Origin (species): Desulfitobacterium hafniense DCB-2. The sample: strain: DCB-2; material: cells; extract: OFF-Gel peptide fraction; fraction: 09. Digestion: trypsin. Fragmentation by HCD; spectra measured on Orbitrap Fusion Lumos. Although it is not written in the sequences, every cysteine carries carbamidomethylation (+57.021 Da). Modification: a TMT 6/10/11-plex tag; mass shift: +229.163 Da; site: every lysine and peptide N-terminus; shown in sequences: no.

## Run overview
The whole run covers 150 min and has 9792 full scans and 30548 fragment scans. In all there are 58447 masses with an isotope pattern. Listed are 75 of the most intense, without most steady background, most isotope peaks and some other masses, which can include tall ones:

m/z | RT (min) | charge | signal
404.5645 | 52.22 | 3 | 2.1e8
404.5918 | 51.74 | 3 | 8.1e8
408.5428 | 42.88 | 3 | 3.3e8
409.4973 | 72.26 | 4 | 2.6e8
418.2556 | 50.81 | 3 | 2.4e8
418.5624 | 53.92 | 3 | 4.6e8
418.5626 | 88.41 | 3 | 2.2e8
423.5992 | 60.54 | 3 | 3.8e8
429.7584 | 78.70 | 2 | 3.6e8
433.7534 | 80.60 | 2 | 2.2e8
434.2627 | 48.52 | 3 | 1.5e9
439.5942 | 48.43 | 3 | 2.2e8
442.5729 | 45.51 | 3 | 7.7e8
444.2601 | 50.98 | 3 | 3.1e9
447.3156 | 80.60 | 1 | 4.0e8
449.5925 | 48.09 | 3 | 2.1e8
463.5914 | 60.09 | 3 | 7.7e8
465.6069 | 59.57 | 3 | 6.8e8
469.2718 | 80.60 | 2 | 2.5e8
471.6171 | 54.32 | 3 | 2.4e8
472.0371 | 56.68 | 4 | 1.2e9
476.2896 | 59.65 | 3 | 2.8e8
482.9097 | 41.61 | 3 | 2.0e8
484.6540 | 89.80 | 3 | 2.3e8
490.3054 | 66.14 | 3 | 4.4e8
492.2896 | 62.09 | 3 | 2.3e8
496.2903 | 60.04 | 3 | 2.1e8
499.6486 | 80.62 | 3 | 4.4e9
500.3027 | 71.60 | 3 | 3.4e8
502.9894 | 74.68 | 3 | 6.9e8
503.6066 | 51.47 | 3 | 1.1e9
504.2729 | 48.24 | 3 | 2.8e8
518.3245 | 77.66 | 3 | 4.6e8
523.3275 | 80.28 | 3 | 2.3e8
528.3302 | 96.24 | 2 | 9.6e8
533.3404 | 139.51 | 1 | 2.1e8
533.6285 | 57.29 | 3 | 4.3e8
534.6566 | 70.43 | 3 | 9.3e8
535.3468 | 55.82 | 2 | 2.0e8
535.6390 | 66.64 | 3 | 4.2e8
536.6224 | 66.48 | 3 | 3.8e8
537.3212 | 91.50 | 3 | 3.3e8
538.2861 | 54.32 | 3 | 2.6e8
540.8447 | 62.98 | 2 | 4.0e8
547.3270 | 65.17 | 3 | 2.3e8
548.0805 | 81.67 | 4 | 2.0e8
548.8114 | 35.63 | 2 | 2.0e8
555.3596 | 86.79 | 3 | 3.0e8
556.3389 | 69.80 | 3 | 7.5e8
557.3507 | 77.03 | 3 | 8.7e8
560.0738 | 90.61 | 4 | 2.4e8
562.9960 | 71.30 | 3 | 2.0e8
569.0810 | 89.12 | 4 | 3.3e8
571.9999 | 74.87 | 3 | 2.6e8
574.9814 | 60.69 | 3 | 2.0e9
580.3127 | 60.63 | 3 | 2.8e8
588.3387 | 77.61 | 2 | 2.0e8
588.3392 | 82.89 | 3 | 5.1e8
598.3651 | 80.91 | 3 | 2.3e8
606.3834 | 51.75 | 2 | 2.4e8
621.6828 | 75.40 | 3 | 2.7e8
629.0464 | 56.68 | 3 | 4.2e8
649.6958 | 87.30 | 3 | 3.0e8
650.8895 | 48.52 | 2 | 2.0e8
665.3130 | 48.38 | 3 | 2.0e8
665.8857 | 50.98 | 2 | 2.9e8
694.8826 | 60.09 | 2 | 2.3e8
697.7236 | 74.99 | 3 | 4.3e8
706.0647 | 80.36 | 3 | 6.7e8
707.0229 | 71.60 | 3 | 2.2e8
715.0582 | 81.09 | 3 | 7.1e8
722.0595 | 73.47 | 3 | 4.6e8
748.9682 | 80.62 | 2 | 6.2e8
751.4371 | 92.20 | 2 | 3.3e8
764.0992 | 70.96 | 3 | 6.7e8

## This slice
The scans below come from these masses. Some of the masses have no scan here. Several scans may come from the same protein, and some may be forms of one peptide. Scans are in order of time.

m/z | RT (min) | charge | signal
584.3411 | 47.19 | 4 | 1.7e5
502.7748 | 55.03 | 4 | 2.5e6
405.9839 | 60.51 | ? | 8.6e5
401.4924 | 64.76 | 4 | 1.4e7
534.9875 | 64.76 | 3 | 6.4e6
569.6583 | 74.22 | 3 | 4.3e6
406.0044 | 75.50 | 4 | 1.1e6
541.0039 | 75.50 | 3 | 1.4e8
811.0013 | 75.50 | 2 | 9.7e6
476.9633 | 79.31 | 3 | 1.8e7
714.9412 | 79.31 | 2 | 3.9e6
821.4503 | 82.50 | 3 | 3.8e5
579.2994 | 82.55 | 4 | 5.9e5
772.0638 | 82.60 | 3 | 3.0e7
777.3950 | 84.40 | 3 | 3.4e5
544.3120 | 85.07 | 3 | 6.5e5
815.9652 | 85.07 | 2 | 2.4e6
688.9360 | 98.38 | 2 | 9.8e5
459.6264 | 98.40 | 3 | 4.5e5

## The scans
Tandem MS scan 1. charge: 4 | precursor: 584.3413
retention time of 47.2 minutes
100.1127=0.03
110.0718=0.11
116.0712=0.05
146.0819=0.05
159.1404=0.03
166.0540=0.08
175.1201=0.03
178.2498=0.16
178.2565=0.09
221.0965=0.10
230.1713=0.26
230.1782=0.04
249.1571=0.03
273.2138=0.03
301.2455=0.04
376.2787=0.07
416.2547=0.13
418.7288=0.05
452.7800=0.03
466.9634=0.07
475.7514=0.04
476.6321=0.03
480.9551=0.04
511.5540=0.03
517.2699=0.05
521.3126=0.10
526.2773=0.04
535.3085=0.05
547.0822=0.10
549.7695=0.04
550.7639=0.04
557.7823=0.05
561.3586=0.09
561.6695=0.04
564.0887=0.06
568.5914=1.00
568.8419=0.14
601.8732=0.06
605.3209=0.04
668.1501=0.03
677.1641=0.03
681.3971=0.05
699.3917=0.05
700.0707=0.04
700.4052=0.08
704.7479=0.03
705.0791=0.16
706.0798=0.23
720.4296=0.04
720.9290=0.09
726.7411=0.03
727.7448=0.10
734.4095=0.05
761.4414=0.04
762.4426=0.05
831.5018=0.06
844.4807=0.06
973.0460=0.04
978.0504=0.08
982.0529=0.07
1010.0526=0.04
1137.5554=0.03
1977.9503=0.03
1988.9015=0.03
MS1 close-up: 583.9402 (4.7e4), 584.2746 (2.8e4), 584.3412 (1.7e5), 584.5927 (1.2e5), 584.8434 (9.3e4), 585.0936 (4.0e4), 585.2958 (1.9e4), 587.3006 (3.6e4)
Candidate sequences:
1) KEDTHKM[+15.9949]AEANK: 90%
From: Small ribosomal subunit protein uS7 (rpsG, B8G1W2)
Labelled peaks:
* 376.2787 = y_1
* 561.3586 = y_3
* 761.4414 = y_5
* 831.5018 = b_3
* 416.2547 = b_3^2
* 535.3085 = b_5^2
* 844.4807 = y_6-CH4SO
* 110.0718 = immonium H
* 230.1713 = tag ion

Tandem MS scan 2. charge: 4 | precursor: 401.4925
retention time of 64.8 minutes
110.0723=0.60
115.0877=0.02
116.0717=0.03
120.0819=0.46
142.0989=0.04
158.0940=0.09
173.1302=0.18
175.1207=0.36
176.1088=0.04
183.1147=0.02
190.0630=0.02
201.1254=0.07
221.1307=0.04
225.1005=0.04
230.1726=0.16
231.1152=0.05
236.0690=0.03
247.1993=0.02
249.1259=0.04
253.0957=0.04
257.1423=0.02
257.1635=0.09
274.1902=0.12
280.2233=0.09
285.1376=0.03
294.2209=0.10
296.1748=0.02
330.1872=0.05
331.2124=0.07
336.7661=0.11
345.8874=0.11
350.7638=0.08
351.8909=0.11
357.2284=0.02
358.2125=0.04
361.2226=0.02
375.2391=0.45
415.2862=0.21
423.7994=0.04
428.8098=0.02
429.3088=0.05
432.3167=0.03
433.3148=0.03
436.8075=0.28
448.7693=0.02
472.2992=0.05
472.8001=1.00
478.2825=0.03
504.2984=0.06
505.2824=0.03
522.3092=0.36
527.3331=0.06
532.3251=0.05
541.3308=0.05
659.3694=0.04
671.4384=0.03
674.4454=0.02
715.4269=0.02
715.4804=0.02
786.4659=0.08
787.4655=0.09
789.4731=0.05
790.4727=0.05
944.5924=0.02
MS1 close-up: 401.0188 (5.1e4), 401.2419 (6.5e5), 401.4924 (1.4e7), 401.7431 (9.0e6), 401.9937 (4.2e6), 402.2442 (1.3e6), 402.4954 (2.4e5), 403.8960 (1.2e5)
Candidate sequences:
1) KIEDHFTVR: 99%
From: Trk system potassium uptake protein TrkA (Dhaf_2907, B8FYK7)
Labelled peaks:
* 175.1207 = y_1
* 274.1902 = y_2
* 375.2391 = y_3
* 522.3092 = y_4
* 659.3694 = y_5
* 330.1872 = y_5^2
* 294.2209 = b_1^2
* 350.7638 = b_2^2
* 415.2862 = b_3^2
* 944.5924 = b_4
* 472.8001 = b_4^2
* 541.3308 = b_5^2
* 361.2226 = b_5^3
* 158.0940 = y_1-NH3
* 257.1635 = y_2-NH3
* 357.2284 = y_3-H2O
* 358.2125 = y_3-NH3
* 504.2984 = y_4-H2O
* 505.2824 = y_4-NH3
* 532.3251 = b_5-H2O^2
* 173.1302 = int(TV-CO)
* 183.1147 = int(TV-H2O)
* 201.1254 = int(TV)
* 221.1307 = int(FT-CO)
* 225.1005 = int(DH-CO)
* 231.1152 = int(FT-H2O)
* 249.1259 = int(FT)
* 253.0957 = int(DH)
* 257.1423 = int(HF-CO)
* 285.1376 = int(HF)
* 110.0723 = immonium H
* 120.0819 = immonium F
* 230.1726 = tag ion

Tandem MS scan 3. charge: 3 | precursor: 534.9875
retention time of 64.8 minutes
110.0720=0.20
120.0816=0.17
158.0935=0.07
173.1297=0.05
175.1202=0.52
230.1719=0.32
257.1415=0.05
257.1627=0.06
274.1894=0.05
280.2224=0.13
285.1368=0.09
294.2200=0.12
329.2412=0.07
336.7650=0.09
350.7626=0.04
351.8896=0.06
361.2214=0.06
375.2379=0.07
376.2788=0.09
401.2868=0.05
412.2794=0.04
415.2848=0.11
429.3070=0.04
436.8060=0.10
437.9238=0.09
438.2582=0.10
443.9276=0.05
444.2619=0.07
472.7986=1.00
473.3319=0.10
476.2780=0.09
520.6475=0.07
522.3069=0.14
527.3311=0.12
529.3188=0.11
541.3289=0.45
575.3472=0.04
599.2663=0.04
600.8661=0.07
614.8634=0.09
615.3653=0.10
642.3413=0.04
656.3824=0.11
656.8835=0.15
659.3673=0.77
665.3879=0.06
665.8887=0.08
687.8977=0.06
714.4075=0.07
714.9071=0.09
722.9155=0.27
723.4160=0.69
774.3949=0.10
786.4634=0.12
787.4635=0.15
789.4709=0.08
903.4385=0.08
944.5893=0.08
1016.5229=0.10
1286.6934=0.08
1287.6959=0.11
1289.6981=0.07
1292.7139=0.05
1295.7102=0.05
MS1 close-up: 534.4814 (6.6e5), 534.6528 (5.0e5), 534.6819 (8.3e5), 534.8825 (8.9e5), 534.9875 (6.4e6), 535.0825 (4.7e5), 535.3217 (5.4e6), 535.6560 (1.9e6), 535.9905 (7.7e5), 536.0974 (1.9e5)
Same neutral mass as scan 2, at another charge and at about the same time. Recurring here: that scan's b_4, b_4^2, b_5^2, y_1, y_2, y_3, y_4 and y_5.
Candidate sequences:
1) KIEDHFTVR: 99%
From: Trk system potassium uptake protein TrkA (Dhaf_2907, B8FYK7)
Labelled peaks:
* 175.1202 = y_1
* 274.1894 = y_2
* 375.2379 = y_3
* 522.3069 = y_4
* 659.3673 = y_5
* 774.3949 = y_6
* 903.4385 = y_7
* 1016.5229 = y_8
* 294.2200 = b_1^2
* 350.7626 = b_2^2
* 415.2848 = b_3^2
* 944.5893 = b_4
* 472.7986 = b_4^2
* 541.3289 = b_5^2
* 614.8634 = b_6^2
* 665.3879 = b_7^2
* 158.0935 = y_1-NH3
* 257.1627 = y_2-NH3
* 642.3413 = y_5-NH3
* 656.3824 = b_7-H2O^2
* 257.1415 = int(HF-CO)
* 285.1368 = int(HF)
* 110.0720 = immonium H
* 120.0816 = immonium F
* 230.1719 = tag ion
* 615.3653 = b_6^2+i
* 656.8835 = b_7-H2O^2+i
* 665.8887 = b_7^2+i

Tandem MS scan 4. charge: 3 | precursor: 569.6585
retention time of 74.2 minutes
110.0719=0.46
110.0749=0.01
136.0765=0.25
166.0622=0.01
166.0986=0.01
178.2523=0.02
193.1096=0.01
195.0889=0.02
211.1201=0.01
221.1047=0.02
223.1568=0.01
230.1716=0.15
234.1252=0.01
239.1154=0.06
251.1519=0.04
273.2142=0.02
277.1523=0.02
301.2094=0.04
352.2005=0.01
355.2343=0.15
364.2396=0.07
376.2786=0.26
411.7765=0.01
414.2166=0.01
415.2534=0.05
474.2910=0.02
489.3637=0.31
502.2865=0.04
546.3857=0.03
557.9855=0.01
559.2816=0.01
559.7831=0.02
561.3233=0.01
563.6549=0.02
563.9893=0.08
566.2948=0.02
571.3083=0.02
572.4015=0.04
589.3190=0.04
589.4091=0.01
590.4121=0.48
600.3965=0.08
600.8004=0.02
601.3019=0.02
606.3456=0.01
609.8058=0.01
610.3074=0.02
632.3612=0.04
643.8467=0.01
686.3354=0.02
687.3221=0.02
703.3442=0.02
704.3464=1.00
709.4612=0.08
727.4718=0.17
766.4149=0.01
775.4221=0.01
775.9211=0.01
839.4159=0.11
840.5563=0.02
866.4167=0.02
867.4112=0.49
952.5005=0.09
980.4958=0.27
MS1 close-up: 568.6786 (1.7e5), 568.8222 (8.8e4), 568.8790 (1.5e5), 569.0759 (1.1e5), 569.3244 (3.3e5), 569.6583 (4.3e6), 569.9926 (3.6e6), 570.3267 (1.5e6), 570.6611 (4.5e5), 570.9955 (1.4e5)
Candidate sequences:
1) ANSSDYLHTLK: 99%
From: Putative transcriptional regulator, PucR family (Dhaf_1109, B8FZU5)
Labelled peaks:
* 376.2786 = y_1
* 489.3637 = y_2
* 590.4121 = y_3
* 727.4718 = y_4
* 364.2396 = y_4^2
* 840.5563 = y_5
* 301.2094 = b_1
* 415.2534 = b_2
* 502.2865 = b_3
* 589.3190 = b_4
* 704.3464 = b_5
* 867.4112 = b_6
* 980.4958 = b_7
* 559.2816 = b_8^2
* 609.8058 = b_9^2
* 572.4015 = y_3-H2O
* 709.4612 = y_4-H2O
* 355.2343 = y_4-H2O^2
* 411.7765 = y_5-H2O^2
* 571.3083 = b_4-H2O
* 686.3354 = b_5-H2O
* 687.3221 = b_5-NH3
* 600.8004 = b_9-H2O^2
* 273.2142 = a_1
* 474.2910 = a_3
* 561.3233 = a_4
* 839.4159 = a_6
* 952.5005 = a_7
* 563.6549 = precursor-H2O^3
* 211.1201 = int(HT-CO)
* 221.1047 = int(HT-H2O)
* 223.1568 = int(LH-CO)
* 239.1154 = int(HT)
* 251.1519 = int(LH)
* 352.2005 = int(LHT)
* 414.2166 = int(YLH)
* 110.0719 = immonium H
* 136.0765 = immonium Y
* 230.1716 = tag ion
* 601.3019 = b_9-H2O^2+i
* 610.3074 = b_9^2+i

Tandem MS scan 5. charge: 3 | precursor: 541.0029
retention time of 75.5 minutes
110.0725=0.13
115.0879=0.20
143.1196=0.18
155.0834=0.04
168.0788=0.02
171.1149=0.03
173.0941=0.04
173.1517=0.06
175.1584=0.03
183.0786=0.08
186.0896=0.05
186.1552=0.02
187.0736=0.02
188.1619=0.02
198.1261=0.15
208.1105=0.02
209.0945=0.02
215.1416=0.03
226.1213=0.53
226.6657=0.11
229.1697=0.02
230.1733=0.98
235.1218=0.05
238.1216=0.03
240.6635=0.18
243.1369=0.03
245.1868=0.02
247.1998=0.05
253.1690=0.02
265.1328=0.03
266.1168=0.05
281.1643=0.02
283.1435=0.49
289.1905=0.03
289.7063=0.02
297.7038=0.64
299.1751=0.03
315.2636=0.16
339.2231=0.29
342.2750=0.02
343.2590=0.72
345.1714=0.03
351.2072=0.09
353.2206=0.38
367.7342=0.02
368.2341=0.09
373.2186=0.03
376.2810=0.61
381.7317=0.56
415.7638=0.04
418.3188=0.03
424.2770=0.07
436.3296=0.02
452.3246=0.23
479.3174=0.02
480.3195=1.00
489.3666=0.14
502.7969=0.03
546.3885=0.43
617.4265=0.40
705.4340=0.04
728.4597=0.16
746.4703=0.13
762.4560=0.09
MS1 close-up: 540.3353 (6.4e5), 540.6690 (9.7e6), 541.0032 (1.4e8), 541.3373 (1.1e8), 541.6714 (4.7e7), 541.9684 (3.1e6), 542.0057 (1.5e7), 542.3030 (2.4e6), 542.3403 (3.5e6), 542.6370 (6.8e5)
Candidate sequences:
1) IHPQGIEAGLK: 99%
From: Precorrin-8X methylmutase CbiC/CobH (Dhaf_1303, B8G241)
Labelled peaks:
* 376.2810 = y_1
* 489.3666 = y_2
* 245.1868 = y_2^2
* 546.3885 = y_3
* 617.4265 = y_4
* 746.4703 = y_5
* 343.2590 = b_1
* 480.3195 = b_2
* 240.6635 = b_2^2
* 289.1905 = b_3^2
* 705.4340 = b_4
* 353.2206 = b_4^2
* 762.4560 = b_5
* 381.7317 = b_5^2
* 502.7969 = b_7^2
* 728.4597 = y_5-H2O
* 373.2186 = b_5-NH3^2
* 315.2636 = a_1
* 452.3246 = a_2
* 143.1196 = int(GI-CO)
* 171.1149 = int(GI)
* 186.0896 = int(QG)
* 198.1261 = int(PQ-CO)
* 215.1416 = int(IE-CO)
* 226.1213 = int(PQ)
* 235.1218 = int(HP)
* 243.1369 = int(IE)
* 283.1435 = int(PQG)
* 299.1751 = int(QGI)
* 110.0725 = immonium H
* 230.1733 = tag ion

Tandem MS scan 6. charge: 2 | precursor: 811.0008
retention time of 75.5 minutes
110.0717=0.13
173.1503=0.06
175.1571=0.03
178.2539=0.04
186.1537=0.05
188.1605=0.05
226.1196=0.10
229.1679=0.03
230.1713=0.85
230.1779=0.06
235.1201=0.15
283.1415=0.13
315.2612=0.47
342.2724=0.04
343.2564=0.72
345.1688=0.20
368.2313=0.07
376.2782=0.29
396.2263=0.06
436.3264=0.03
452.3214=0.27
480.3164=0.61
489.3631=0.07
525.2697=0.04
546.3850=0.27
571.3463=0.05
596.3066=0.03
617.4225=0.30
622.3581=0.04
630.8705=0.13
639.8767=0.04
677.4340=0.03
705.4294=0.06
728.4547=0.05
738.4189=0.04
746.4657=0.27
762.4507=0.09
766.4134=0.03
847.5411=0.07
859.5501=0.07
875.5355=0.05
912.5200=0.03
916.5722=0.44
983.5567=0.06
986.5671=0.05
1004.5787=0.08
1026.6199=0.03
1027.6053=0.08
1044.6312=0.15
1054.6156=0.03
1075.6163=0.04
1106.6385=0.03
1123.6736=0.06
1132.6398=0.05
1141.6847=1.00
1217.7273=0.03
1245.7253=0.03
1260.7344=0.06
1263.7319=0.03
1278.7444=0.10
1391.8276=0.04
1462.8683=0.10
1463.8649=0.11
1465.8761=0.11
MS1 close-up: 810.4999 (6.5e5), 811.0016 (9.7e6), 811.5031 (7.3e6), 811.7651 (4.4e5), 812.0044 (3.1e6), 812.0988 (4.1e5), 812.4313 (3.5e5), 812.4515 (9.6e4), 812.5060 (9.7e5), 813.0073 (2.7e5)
Same neutral mass as scan 5, at another charge and at about the same time. Recurring here: scan 5's b_2, b_4, b_5, y_1, y_2, y_3, y_4 and y_5.
Candidate sequences:
1) IHPQGIEAGLK: 99%
From: Precorrin-8X methylmutase CbiC/CobH (Dhaf_1303, B8G241)
Labelled peaks:
* 376.2782 = y_1
* 489.3631 = y_2
* 546.3850 = y_3
* 617.4225 = y_4
* 746.4657 = y_5
* 859.5501 = y_6
* 916.5722 = y_7
* 1044.6312 = y_8
* 1141.6847 = y_9
* 571.3463 = y_9^2
* 1278.7444 = y_10
* 639.8767 = y_10^2
* 343.2564 = b_1
* 480.3164 = b_2
* 705.4294 = b_4
* 762.4507 = b_5
* 875.5355 = b_6
* 1004.5787 = b_7
* 1075.6163 = b_8
* 1132.6398 = b_9
* 1245.7253 = b_10
* 728.4547 = y_5-H2O
* 1026.6199 = y_8-H2O
* 1027.6053 = y_8-NH3
* 1123.6736 = y_9-H2O
* 1260.7344 = y_10-H2O
* 630.8705 = y_10-H2O^2
* 986.5671 = b_7-H2O
* 315.2612 = a_1
* 452.3214 = a_2
* 677.4340 = a_4
* 847.5411 = a_6
* 1217.7273 = a_10
* 226.1196 = int(PQ)
* 235.1201 = int(HP)
* 283.1415 = int(PQG)
* 396.2263 = int(PQGI)
* 525.2697 = int(PQGIE)
* 596.3066 = int(PQGIEA)
* 110.0717 = immonium H
* 230.1713 = tag ion

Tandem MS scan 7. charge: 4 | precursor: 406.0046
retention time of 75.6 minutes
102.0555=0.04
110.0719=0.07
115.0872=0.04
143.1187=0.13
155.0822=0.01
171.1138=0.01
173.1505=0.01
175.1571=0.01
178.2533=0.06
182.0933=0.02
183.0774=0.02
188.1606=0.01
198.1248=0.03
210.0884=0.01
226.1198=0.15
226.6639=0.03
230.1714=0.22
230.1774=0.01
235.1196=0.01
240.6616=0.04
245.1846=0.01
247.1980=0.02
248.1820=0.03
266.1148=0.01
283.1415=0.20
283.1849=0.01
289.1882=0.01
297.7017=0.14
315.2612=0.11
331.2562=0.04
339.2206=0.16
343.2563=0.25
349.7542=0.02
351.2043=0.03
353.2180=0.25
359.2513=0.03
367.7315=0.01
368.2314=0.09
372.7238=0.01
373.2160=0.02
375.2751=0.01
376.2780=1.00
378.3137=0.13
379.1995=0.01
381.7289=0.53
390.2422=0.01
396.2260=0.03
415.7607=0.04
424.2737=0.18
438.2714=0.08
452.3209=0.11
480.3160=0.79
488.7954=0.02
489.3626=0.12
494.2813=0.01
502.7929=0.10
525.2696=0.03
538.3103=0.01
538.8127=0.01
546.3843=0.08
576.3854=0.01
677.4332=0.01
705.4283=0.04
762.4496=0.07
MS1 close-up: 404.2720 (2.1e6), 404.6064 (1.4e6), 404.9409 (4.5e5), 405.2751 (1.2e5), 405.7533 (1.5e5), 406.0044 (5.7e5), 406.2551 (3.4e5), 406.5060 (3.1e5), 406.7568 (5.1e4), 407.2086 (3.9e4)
The same neutral mass as scan 6, at another charge and at about the same time. The peaks in common include that scan's b_1, b_2, b_4, b_5, y_1, y_2 and y_3.
Candidate sequences:
1) IHPQGIEAGLK: 99%
From: Precorrin-8X methylmutase CbiC/CobH (Dhaf_1303, B8G241)
Labelled peaks:
* 376.2780 = y_1
* 489.3626 = y_2
* 245.1846 = y_2^2
* 546.3843 = y_3
* 343.2563 = b_1
* 480.3160 = b_2
* 240.6616 = b_2^2
* 289.1882 = b_3^2
* 705.4283 = b_4
* 353.2180 = b_4^2
* 762.4496 = b_5
* 381.7289 = b_5^2
* 438.2714 = b_6^2
* 502.7929 = b_7^2
* 538.3103 = b_8^2
* 359.2513 = y_1-NH3
* 372.7238 = b_5-H2O^2
* 373.2160 = b_5-NH3^2
* 494.2813 = b_7-NH3^2
* 315.2612 = a_1
* 452.3209 = a_2
* 677.4332 = a_4
* 143.1187 = int(GI-CO)
* 171.1138 = int(GI)
* 198.1248 = int(PQ-CO)
* 226.1198 = int(PQ)
* 235.1196 = int(HP)
* 283.1415 = int(PQG)
* 396.2260 = int(PQGI)
* 525.2696 = int(PQGIE)
* 102.0555 = immonium E
* 110.0719 = immonium H
* 230.1714 = tag ion
* 538.8127 = b_8^2+i

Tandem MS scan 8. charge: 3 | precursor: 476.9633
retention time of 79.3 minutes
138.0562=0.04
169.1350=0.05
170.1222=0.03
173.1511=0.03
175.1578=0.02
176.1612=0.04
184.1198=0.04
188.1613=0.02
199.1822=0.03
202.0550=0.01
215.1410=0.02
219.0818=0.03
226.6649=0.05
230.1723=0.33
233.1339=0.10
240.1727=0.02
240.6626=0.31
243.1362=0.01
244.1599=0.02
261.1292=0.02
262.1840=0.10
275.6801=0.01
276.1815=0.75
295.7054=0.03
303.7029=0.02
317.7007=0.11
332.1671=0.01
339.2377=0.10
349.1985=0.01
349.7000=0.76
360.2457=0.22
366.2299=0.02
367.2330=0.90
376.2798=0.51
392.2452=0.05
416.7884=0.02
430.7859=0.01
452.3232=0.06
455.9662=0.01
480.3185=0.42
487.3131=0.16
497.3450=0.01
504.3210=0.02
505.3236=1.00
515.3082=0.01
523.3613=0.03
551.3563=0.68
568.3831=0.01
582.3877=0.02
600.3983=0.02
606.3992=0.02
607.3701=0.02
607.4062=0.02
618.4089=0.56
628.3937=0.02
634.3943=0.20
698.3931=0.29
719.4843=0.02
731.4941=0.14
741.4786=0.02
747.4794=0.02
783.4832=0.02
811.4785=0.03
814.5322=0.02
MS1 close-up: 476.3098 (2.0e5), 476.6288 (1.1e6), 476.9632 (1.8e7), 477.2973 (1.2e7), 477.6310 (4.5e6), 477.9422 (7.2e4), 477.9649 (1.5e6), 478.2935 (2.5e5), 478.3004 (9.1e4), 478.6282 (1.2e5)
Candidate sequences:
1) HLAM[+15.9949]ILEK: 99%
From: Trk system potassium uptake protein TrkA (Dhaf_2907, B8FYK7)
Labelled peaks:
* 376.2798 = y_1
* 505.3236 = y_2
* 618.4089 = y_3
* 731.4941 = y_4
* 367.2330 = b_1
* 184.1198 = b_1^2
* 480.3185 = b_2
* 240.6626 = b_2^2
* 551.3563 = b_3
* 276.1815 = b_3^2
* 698.3931 = b_4
* 349.7000 = b_4^2
* 811.4785 = b_5
* 487.3131 = y_2-H2O
* 244.1599 = y_2-H2O^2
* 600.3983 = y_3-H2O
* 814.5322 = y_5-CH4SO
* 634.3943 = b_4-CH4SO
* 747.4794 = b_5-CH4SO
* 339.2377 = a_1
* 452.3232 = a_2
* 523.3613 = a_3
* 783.4832 = a_5
* 215.1410 = int(LE-CO)
* 219.0818 = int(AM[+15.9949])
* 233.1339 = int(M[+15.9949]I-CO)
* 243.1362 = int(LE)
* 261.1292 = int(M[+15.9949]I)
* 332.1671 = int(LAM[+15.9949])
* 230.1723 = tag ion

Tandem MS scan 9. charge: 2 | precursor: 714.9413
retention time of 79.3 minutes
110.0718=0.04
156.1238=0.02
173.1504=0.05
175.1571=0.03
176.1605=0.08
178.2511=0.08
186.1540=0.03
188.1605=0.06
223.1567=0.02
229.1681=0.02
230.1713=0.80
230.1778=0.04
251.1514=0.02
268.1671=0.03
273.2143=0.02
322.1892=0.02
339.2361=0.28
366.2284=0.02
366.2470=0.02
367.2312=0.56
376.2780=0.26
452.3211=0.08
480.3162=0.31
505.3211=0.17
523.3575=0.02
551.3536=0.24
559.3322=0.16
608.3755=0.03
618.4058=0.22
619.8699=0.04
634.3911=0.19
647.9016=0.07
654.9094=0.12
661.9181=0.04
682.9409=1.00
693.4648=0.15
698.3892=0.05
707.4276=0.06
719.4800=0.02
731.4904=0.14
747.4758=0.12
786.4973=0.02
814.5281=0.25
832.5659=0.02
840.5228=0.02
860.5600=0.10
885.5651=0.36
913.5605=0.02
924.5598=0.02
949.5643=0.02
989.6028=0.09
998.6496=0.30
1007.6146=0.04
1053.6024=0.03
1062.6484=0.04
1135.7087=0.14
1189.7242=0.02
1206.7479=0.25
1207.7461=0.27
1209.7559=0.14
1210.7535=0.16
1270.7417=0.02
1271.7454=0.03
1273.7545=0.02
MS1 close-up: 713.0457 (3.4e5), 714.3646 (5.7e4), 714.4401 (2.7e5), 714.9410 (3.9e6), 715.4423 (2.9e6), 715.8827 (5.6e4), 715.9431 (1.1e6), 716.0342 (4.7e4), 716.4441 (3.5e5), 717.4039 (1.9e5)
Same neutral mass as scan 8, in a different charge state and at about the same time. The peaks in common include that scan's b_1, b_2, b_3, b_4, y_1, y_2, y_3 and y_4.
Candidate sequences:
1) HLAM[+15.9949]ILEK: 99%
From: Trk system potassium uptake protein TrkA (Dhaf_2907, B8FYK7)
Labelled peaks:
* 376.2780 = y_1
* 505.3211 = y_2
* 618.4058 = y_3
* 731.4904 = y_4
* 366.2470 = y_4^2
* 949.5643 = y_6
* 1062.6484 = y_7
* 367.2312 = b_1
* 480.3162 = b_2
* 551.3536 = b_3
* 698.3892 = b_4
* 924.5598 = b_6
* 1053.6024 = b_7
* 814.5281 = y_5-CH4SO
* 885.5651 = y_6-CH4SO
* 998.6496 = y_7-CH4SO
* 634.3911 = b_4-CH4SO
* 747.4758 = b_5-CH4SO
* 860.5600 = b_6-CH4SO
* 989.6028 = b_7-CH4SO
* 339.2361 = a_1
* 452.3211 = a_2
* 523.3575 = a_3
* 682.9409 = precursor-CH4SO^2
* 110.0718 = immonium H
* 230.1713 = tag ion

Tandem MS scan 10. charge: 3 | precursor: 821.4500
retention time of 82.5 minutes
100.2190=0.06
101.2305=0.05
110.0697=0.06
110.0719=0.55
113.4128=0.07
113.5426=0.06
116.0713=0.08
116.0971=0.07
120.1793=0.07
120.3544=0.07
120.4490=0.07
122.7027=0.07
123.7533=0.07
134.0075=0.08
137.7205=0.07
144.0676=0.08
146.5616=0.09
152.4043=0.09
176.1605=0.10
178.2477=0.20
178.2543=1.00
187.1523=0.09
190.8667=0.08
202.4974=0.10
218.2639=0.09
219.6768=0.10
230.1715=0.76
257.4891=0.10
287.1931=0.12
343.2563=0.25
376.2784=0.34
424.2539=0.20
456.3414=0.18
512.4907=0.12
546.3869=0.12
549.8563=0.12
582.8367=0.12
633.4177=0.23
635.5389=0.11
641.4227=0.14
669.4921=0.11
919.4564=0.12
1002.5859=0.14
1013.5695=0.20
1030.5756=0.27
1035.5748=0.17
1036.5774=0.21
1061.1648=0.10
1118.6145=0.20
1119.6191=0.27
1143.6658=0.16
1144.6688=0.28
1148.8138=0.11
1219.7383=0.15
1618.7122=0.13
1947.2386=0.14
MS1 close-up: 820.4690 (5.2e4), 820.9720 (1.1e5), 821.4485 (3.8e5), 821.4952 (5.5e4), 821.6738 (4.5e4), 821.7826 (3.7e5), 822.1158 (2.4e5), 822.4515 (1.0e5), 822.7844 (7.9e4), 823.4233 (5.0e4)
Candidate sequences:
1) LIGQSNSTIHM[+15.9949]CEISGIK: 98%
From: Putative transcriptional regulator, PucR family (Dhaf_1109, B8FZU5)
Labelled peaks:
* 376.2784 = y_1
* 546.3869 = y_3
* 633.4177 = y_4
* 1035.5748 = y_7
* 343.2563 = b_1
* 456.3414 = b_2
* 641.4227 = b_4
* 1030.5756 = b_8
* 1143.6658 = b_9
* 1118.6145 = y_8-CH4SO
* 1002.5859 = a_8
* 110.0719 = immonium H
* 230.1715 = tag ion
* 1036.5774 = y_7+i
* 1119.6191 = y_8-CH4SO+i

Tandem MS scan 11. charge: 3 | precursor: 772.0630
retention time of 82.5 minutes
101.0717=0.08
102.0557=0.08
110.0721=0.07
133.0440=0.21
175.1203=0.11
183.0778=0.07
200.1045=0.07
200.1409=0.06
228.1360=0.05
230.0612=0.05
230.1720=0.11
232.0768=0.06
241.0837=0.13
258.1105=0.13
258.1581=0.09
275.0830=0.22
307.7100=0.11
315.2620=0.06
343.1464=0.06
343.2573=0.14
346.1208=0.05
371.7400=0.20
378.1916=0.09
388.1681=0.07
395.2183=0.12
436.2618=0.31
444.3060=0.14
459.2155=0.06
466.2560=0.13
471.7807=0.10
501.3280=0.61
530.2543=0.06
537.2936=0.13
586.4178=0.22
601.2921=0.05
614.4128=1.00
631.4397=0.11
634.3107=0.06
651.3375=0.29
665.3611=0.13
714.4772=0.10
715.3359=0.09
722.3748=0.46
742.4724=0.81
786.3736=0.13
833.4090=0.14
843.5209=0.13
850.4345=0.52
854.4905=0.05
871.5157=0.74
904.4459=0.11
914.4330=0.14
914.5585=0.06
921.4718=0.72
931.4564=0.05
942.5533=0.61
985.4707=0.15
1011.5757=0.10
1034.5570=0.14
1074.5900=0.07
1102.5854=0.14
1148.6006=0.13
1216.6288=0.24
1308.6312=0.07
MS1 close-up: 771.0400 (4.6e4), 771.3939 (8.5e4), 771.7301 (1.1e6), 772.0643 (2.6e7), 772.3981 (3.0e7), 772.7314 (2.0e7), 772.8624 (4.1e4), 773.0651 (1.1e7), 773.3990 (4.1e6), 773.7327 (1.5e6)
Candidate sequences:
1) LTGLQEACNLAQANAAHM[+15.9949]R: 99%
From: Phage shock protein A, PspA (Dhaf_3075, B8G037)
Labelled peaks:
* 175.1203 = y_1
* 459.2155 = y_3
* 530.2543 = y_4
* 601.2921 = y_5
* 715.3359 = y_6
* 786.3736 = y_7
* 914.4330 = y_8
* 985.4707 = y_9
* 343.2573 = b_1
* 444.3060 = b_2
* 501.3280 = b_3
* 614.4128 = b_4
* 742.4724 = b_5
* 871.5157 = b_6
* 942.5533 = b_7
* 1102.5854 = b_8
* 1216.6288 = b_9
* 258.1581 = y_2-CH4SO
* 395.2183 = y_3-CH4SO
* 466.2560 = y_4-CH4SO
* 537.2936 = y_5-CH4SO
* 651.3375 = y_6-CH4SO
* 722.3748 = y_7-CH4SO
* 850.4345 = y_8-CH4SO
* 921.4718 = y_9-CH4SO
* 1034.5570 = y_10-CH4SO
* 1148.6006 = y_11-CH4SO
* 1308.6312 = y_12-CH4SO
* 854.4905 = b_6-NH3
* 315.2620 = a_1
* 586.4178 = a_4
* 714.4772 = a_5
* 843.5209 = a_6
* 914.5585 = a_7
* 1074.5900 = a_8
* 200.1045 = int(AQ)
* 200.1409 = int(NL-CO)
* 228.1360 = int(NL)
* 232.0768 = int(AC)
* 258.1105 = int(QE)
* 275.0830 = int(CN)
* 346.1208 = int(ACN)
* 388.1681 = int(CNL)
* 101.0717 = immonium Q
* 102.0557 = immonium E
* 110.0721 = immonium H
* 133.0440 = immonium C(cam)
* 230.1720 = tag ion

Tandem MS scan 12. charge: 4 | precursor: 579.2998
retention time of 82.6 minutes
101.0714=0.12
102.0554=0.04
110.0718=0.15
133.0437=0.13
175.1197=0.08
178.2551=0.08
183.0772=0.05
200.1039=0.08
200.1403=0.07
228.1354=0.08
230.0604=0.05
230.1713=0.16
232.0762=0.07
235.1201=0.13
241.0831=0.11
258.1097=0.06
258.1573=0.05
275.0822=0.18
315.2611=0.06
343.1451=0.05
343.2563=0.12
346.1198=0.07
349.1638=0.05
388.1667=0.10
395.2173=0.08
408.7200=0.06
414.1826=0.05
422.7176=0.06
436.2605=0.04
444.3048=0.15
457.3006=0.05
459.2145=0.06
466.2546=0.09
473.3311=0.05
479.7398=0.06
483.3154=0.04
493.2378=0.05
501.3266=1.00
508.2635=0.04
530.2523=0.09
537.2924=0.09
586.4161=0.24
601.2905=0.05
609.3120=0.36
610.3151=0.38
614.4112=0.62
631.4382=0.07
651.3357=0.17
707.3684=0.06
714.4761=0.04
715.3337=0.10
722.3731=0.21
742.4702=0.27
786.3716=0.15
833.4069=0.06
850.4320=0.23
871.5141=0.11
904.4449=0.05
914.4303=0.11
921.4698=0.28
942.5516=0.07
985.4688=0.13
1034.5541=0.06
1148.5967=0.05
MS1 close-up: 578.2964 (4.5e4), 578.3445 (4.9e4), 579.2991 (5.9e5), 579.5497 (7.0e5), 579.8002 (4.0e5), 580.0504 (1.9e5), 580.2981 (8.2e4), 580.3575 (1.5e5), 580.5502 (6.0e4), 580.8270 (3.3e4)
Same neutral mass as scan 11, in a different charge state and at about the same time. Recurring here: that scan's y_1, y_3, y_4, y_5, y_6, y_7, y_8 and y_9.
Candidate sequences:
1) LTGLQEACNLAQANAAHM[+15.9949]R: 99%
From: Phage shock protein A, PspA (Dhaf_3075, B8G037)
Labelled peaks:
* 175.1197 = y_1
* 459.2145 = y_3
* 530.2523 = y_4
* 601.2905 = y_5
* 715.3337 = y_6
* 786.3716 = y_7
* 914.4303 = y_8
* 985.4688 = y_9
* 493.2378 = y_9^2
* 343.2563 = b_1
* 444.3048 = b_2
* 501.3266 = b_3
* 614.4112 = b_4
* 742.4702 = b_5
* 871.5141 = b_6
* 942.5516 = b_7
* 258.1573 = y_2-CH4SO
* 395.2173 = y_3-CH4SO
* 466.2546 = y_4-CH4SO
* 537.2924 = y_5-CH4SO
* 651.3357 = y_6-CH4SO
* 722.3731 = y_7-CH4SO
* 850.4320 = y_8-CH4SO
* 921.4698 = y_9-CH4SO
* 1034.5541 = y_10-CH4SO
* 1148.5967 = y_11-CH4SO
* 483.3154 = b_3-H2O
* 315.2611 = a_1
* 473.3311 = a_3
* 586.4161 = a_4
* 714.4761 = a_5
* 200.1039 = int(AQ)
* 200.1403 = int(NL-CO)
* 228.1354 = int(NL)
* 232.0762 = int(AC)
* 258.1097 = int(QE)
* 275.0822 = int(CN)
* 346.1198 = int(ACN)
* 388.1667 = int(CNL)
* 101.0714 = immonium Q
* 102.0554 = immonium E
* 110.0718 = immonium H
* 133.0437 = immonium C(cam)
* 230.1713 = tag ion

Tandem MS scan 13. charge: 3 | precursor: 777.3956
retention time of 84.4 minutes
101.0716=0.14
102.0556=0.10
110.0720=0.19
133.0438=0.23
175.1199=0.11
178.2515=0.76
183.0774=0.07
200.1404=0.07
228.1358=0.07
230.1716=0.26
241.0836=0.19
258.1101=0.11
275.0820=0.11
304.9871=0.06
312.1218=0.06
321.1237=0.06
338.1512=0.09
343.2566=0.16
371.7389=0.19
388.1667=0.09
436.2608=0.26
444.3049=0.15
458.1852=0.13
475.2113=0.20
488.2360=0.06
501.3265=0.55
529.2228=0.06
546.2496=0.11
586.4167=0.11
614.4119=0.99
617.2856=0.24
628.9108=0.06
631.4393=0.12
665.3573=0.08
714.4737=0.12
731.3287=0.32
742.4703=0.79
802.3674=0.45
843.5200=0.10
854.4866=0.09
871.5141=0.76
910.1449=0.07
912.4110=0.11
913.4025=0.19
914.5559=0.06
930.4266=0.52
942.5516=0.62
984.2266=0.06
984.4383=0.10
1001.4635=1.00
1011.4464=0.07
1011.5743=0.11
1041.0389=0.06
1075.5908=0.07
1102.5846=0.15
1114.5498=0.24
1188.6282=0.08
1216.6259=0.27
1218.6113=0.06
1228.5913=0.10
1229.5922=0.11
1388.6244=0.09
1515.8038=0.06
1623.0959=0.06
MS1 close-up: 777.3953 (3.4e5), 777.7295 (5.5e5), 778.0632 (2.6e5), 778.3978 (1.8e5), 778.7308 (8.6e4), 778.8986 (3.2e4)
Against scan 12, this peptide measures about 15.99 Da heavier. Shared peaks include scan 12's b_1, b_2, b_3, b_4, b_5, b_6, b_7 and y_1. Moved by the same mass: that scan's y_3 to 475.2113, y_4 to 546.2496, y_5 to 617.2856, y_6 to 731.3287, y_7 to 802.3674.
Candidate sequences:
1) LTGLQEACNLAQANAAHM[+31.9898]R: 90%
From: Phage shock protein A, PspA (Dhaf_3075, B8G037)
Labelled peaks:
* 175.1199 = y_1
* 338.1512 = y_2
* 475.2113 = y_3
* 546.2496 = y_4
* 617.2856 = y_5
* 731.3287 = y_6
* 802.3674 = y_7
* 930.4266 = y_8
* 1001.4635 = y_9
* 1114.5498 = y_10
* 1228.5913 = y_11
* 1388.6244 = y_12
* 343.2566 = b_1
* 444.3049 = b_2
* 501.3265 = b_3
* 614.4119 = b_4
* 742.4703 = b_5
* 871.5141 = b_6
* 942.5516 = b_7
* 1102.5846 = b_8
* 1216.6259 = b_9
* 321.1237 = y_2-NH3
* 458.1852 = y_3-NH3
* 529.2228 = y_4-NH3
* 913.4025 = y_8-NH3
* 984.4383 = y_9-NH3
* 854.4866 = b_6-NH3
* 586.4167 = a_4
* 714.4737 = a_5
* 843.5200 = a_6
* 914.5559 = a_7
* 1188.6282 = a_9
* 200.1404 = int(NL-CO)
* 228.1358 = int(NL)
* 258.1101 = int(QE)
* 275.0820 = int(CN)
* 388.1667 = int(CNL)
* 101.0716 = immonium Q
* 102.0556 = immonium E
* 110.0720 = immonium H
* 133.0438 = immonium C(cam)
* 230.1716 = tag ion
* 1229.5922 = y_11+i

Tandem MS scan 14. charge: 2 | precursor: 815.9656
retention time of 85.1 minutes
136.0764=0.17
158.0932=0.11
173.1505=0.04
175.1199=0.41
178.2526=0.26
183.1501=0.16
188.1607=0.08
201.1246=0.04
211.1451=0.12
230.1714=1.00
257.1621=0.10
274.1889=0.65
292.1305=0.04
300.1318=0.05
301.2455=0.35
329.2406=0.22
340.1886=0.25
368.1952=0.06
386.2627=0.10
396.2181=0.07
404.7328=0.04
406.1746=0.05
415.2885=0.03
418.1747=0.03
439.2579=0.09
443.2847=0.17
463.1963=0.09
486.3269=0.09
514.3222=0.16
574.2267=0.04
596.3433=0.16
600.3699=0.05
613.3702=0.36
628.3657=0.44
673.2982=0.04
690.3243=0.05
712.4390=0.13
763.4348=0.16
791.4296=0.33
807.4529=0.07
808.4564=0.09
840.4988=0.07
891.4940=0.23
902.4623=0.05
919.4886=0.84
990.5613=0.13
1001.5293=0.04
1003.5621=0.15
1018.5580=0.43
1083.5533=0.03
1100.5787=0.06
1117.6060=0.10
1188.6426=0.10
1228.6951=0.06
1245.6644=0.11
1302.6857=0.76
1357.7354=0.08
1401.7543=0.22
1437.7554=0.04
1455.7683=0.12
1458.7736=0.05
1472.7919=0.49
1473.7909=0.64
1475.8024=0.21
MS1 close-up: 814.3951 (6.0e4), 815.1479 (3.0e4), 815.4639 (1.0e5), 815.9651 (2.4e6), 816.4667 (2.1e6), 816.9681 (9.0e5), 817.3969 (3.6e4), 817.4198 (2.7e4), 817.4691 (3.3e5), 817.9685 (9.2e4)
Candidate sequences:
1) VGGANYQVPIEVR: 99%
From: Small ribosomal subunit protein uS7 (rpsG, B8G1W2)
Labelled peaks:
* 175.1199 = y_1
* 274.1889 = y_2
* 613.3702 = y_5
* 712.4390 = y_6
* 840.4988 = y_7
* 1003.5621 = y_8
* 1117.6060 = y_9
* 1188.6426 = y_10
* 1245.6644 = y_11
* 1302.6857 = y_12
* 329.2406 = b_1
* 386.2627 = b_2
* 443.2847 = b_3
* 514.3222 = b_4
* 628.3657 = b_5
* 791.4296 = b_6
* 919.4886 = b_7
* 1018.5580 = b_8
* 1228.6951 = b_10
* 1357.7354 = b_11
* 158.0932 = y_1-NH3
* 257.1621 = y_2-NH3
* 596.3433 = y_5-NH3
* 1100.5787 = y_9-NH3
* 902.4623 = b_7-NH3
* 1001.5293 = b_8-NH3
* 301.2455 = a_1
* 415.2885 = a_3
* 486.3269 = a_4
* 600.3699 = a_5
* 763.4348 = a_6
* 891.4940 = a_7
* 990.5613 = a_8
* 807.4529 = precursor-NH3^2
* 183.1501 = int(PI-CO)
* 211.1451 = int(PI)
* 292.1305 = int(YQ)
* 300.1318 = int(GGAN)
* 340.1886 = int(PIE)
* 406.1746 = int(NYQ)
* 439.2579 = int(VPIE)
* 136.0764 = immonium Y
* 230.1714 = tag ion

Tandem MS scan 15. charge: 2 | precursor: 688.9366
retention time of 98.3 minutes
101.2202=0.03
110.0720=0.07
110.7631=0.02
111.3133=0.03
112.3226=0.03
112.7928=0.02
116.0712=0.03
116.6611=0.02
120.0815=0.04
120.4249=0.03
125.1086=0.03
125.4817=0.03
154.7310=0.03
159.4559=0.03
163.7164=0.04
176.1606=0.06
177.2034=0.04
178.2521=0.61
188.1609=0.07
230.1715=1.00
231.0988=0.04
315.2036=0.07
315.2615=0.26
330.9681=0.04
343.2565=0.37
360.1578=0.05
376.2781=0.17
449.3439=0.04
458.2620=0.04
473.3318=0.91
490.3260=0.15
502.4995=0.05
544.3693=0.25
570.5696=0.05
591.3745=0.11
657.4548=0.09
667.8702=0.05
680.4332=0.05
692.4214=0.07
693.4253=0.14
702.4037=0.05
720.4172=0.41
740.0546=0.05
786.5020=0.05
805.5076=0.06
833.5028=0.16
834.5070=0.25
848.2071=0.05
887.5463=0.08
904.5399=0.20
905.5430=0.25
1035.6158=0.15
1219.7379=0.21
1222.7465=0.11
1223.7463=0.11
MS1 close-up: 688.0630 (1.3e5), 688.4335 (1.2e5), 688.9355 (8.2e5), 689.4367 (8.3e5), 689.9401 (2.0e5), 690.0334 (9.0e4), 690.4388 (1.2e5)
Candidate sequences:
1) LFTEIAPK: 99%
From: Large ribosomal subunit protein bL17 (rplQ, B8G1Z5)
Labelled peaks:
* 376.2781 = y_1
* 473.3318 = y_2
* 544.3693 = y_3
* 657.4548 = y_4
* 786.5020 = y_5
* 887.5463 = y_6
* 343.2565 = b_1
* 490.3260 = b_2
* 591.3745 = b_3
* 720.4172 = b_4
* 833.5028 = b_5
* 904.5399 = b_6
* 702.4037 = b_4-H2O
* 315.2615 = a_1
* 692.4214 = a_4
* 805.5076 = a_5
* 231.0988 = int(TE)
* 120.0815 = immonium F
* 230.1715 = tag ion

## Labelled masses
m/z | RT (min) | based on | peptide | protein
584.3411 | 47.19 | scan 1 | KEDTHKM[+15.9949]AEANK | rpsG
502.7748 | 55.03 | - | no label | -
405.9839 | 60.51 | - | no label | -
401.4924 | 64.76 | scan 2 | KIEDHFTVR | Trk system potassium uptake protein TrkA (B8FYK7)
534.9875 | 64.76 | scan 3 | KIEDHFTVR | Trk system potassium uptake protein TrkA (B8FYK7)
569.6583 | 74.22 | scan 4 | ANSSDYLHTLK | Putative transcriptional regulator, PucR family (B8FZU5)
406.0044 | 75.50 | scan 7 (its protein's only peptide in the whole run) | IHPQGIEAGLK | Precorrin-8X methylmutase CbiC/CobH (B8G241) (rests on one peptide)
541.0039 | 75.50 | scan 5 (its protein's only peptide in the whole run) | IHPQGIEAGLK | Precorrin-8X methylmutase CbiC/CobH (B8G241) (rests on one peptide)
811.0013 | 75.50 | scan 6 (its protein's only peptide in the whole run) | IHPQGIEAGLK | Precorrin-8X methylmutase CbiC/CobH (B8G241) (rests on one peptide)
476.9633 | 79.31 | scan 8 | HLAM[+15.9949]ILEK | Trk system potassium uptake protein TrkA (B8FYK7)
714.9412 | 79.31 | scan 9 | HLAM[+15.9949]ILEK | Trk system potassium uptake protein TrkA (B8FYK7)
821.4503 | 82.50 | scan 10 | LIGQSNSTIHM[+15.9949]CEISGIK | Putative transcriptional regulator, PucR family (B8FZU5)
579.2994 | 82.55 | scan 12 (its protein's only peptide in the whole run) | LTGLQEACNLAQANAAHM[+15.9949]R | Phage shock protein A, PspA (B8G037) (rests on one peptide)
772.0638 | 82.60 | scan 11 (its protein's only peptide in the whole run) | LTGLQEACNLAQANAAHM[+15.9949]R | Phage shock protein A, PspA (B8G037) (rests on one peptide)
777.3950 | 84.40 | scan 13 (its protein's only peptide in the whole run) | LTGLQEACNLAQANAAHM[+31.9898]R | Phage shock protein A, PspA (B8G037) (rests on one peptide)
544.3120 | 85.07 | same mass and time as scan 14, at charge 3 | VGGANYQVPIEVR | rpsG
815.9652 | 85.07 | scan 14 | VGGANYQVPIEVR | rpsG
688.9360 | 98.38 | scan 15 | LFTEIAPK | rplQ
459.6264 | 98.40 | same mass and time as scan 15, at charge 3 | LFTEIAPK | rplQ

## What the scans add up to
- Scans 1 and 14: 2 peptides of Small ribosomal subunit protein uS7 (rpsG, B8G1W2). These scans cover residues 80-92 and 138-149 of its 156 residues.
- Scans 2, 3, 8 and 9: 2 peptides of Trk system potassium uptake protein TrkA (Dhaf_2907, B8FYK7). These scans cover residues 215-223 and 241-248 of its 450 residues.
- Scans 4 and 10: 2 peptides of Putative transcriptional regulator, PucR family (Dhaf_1109, B8FZU5). These scans cover residues 149-166 and 444-454 of its 515 residues.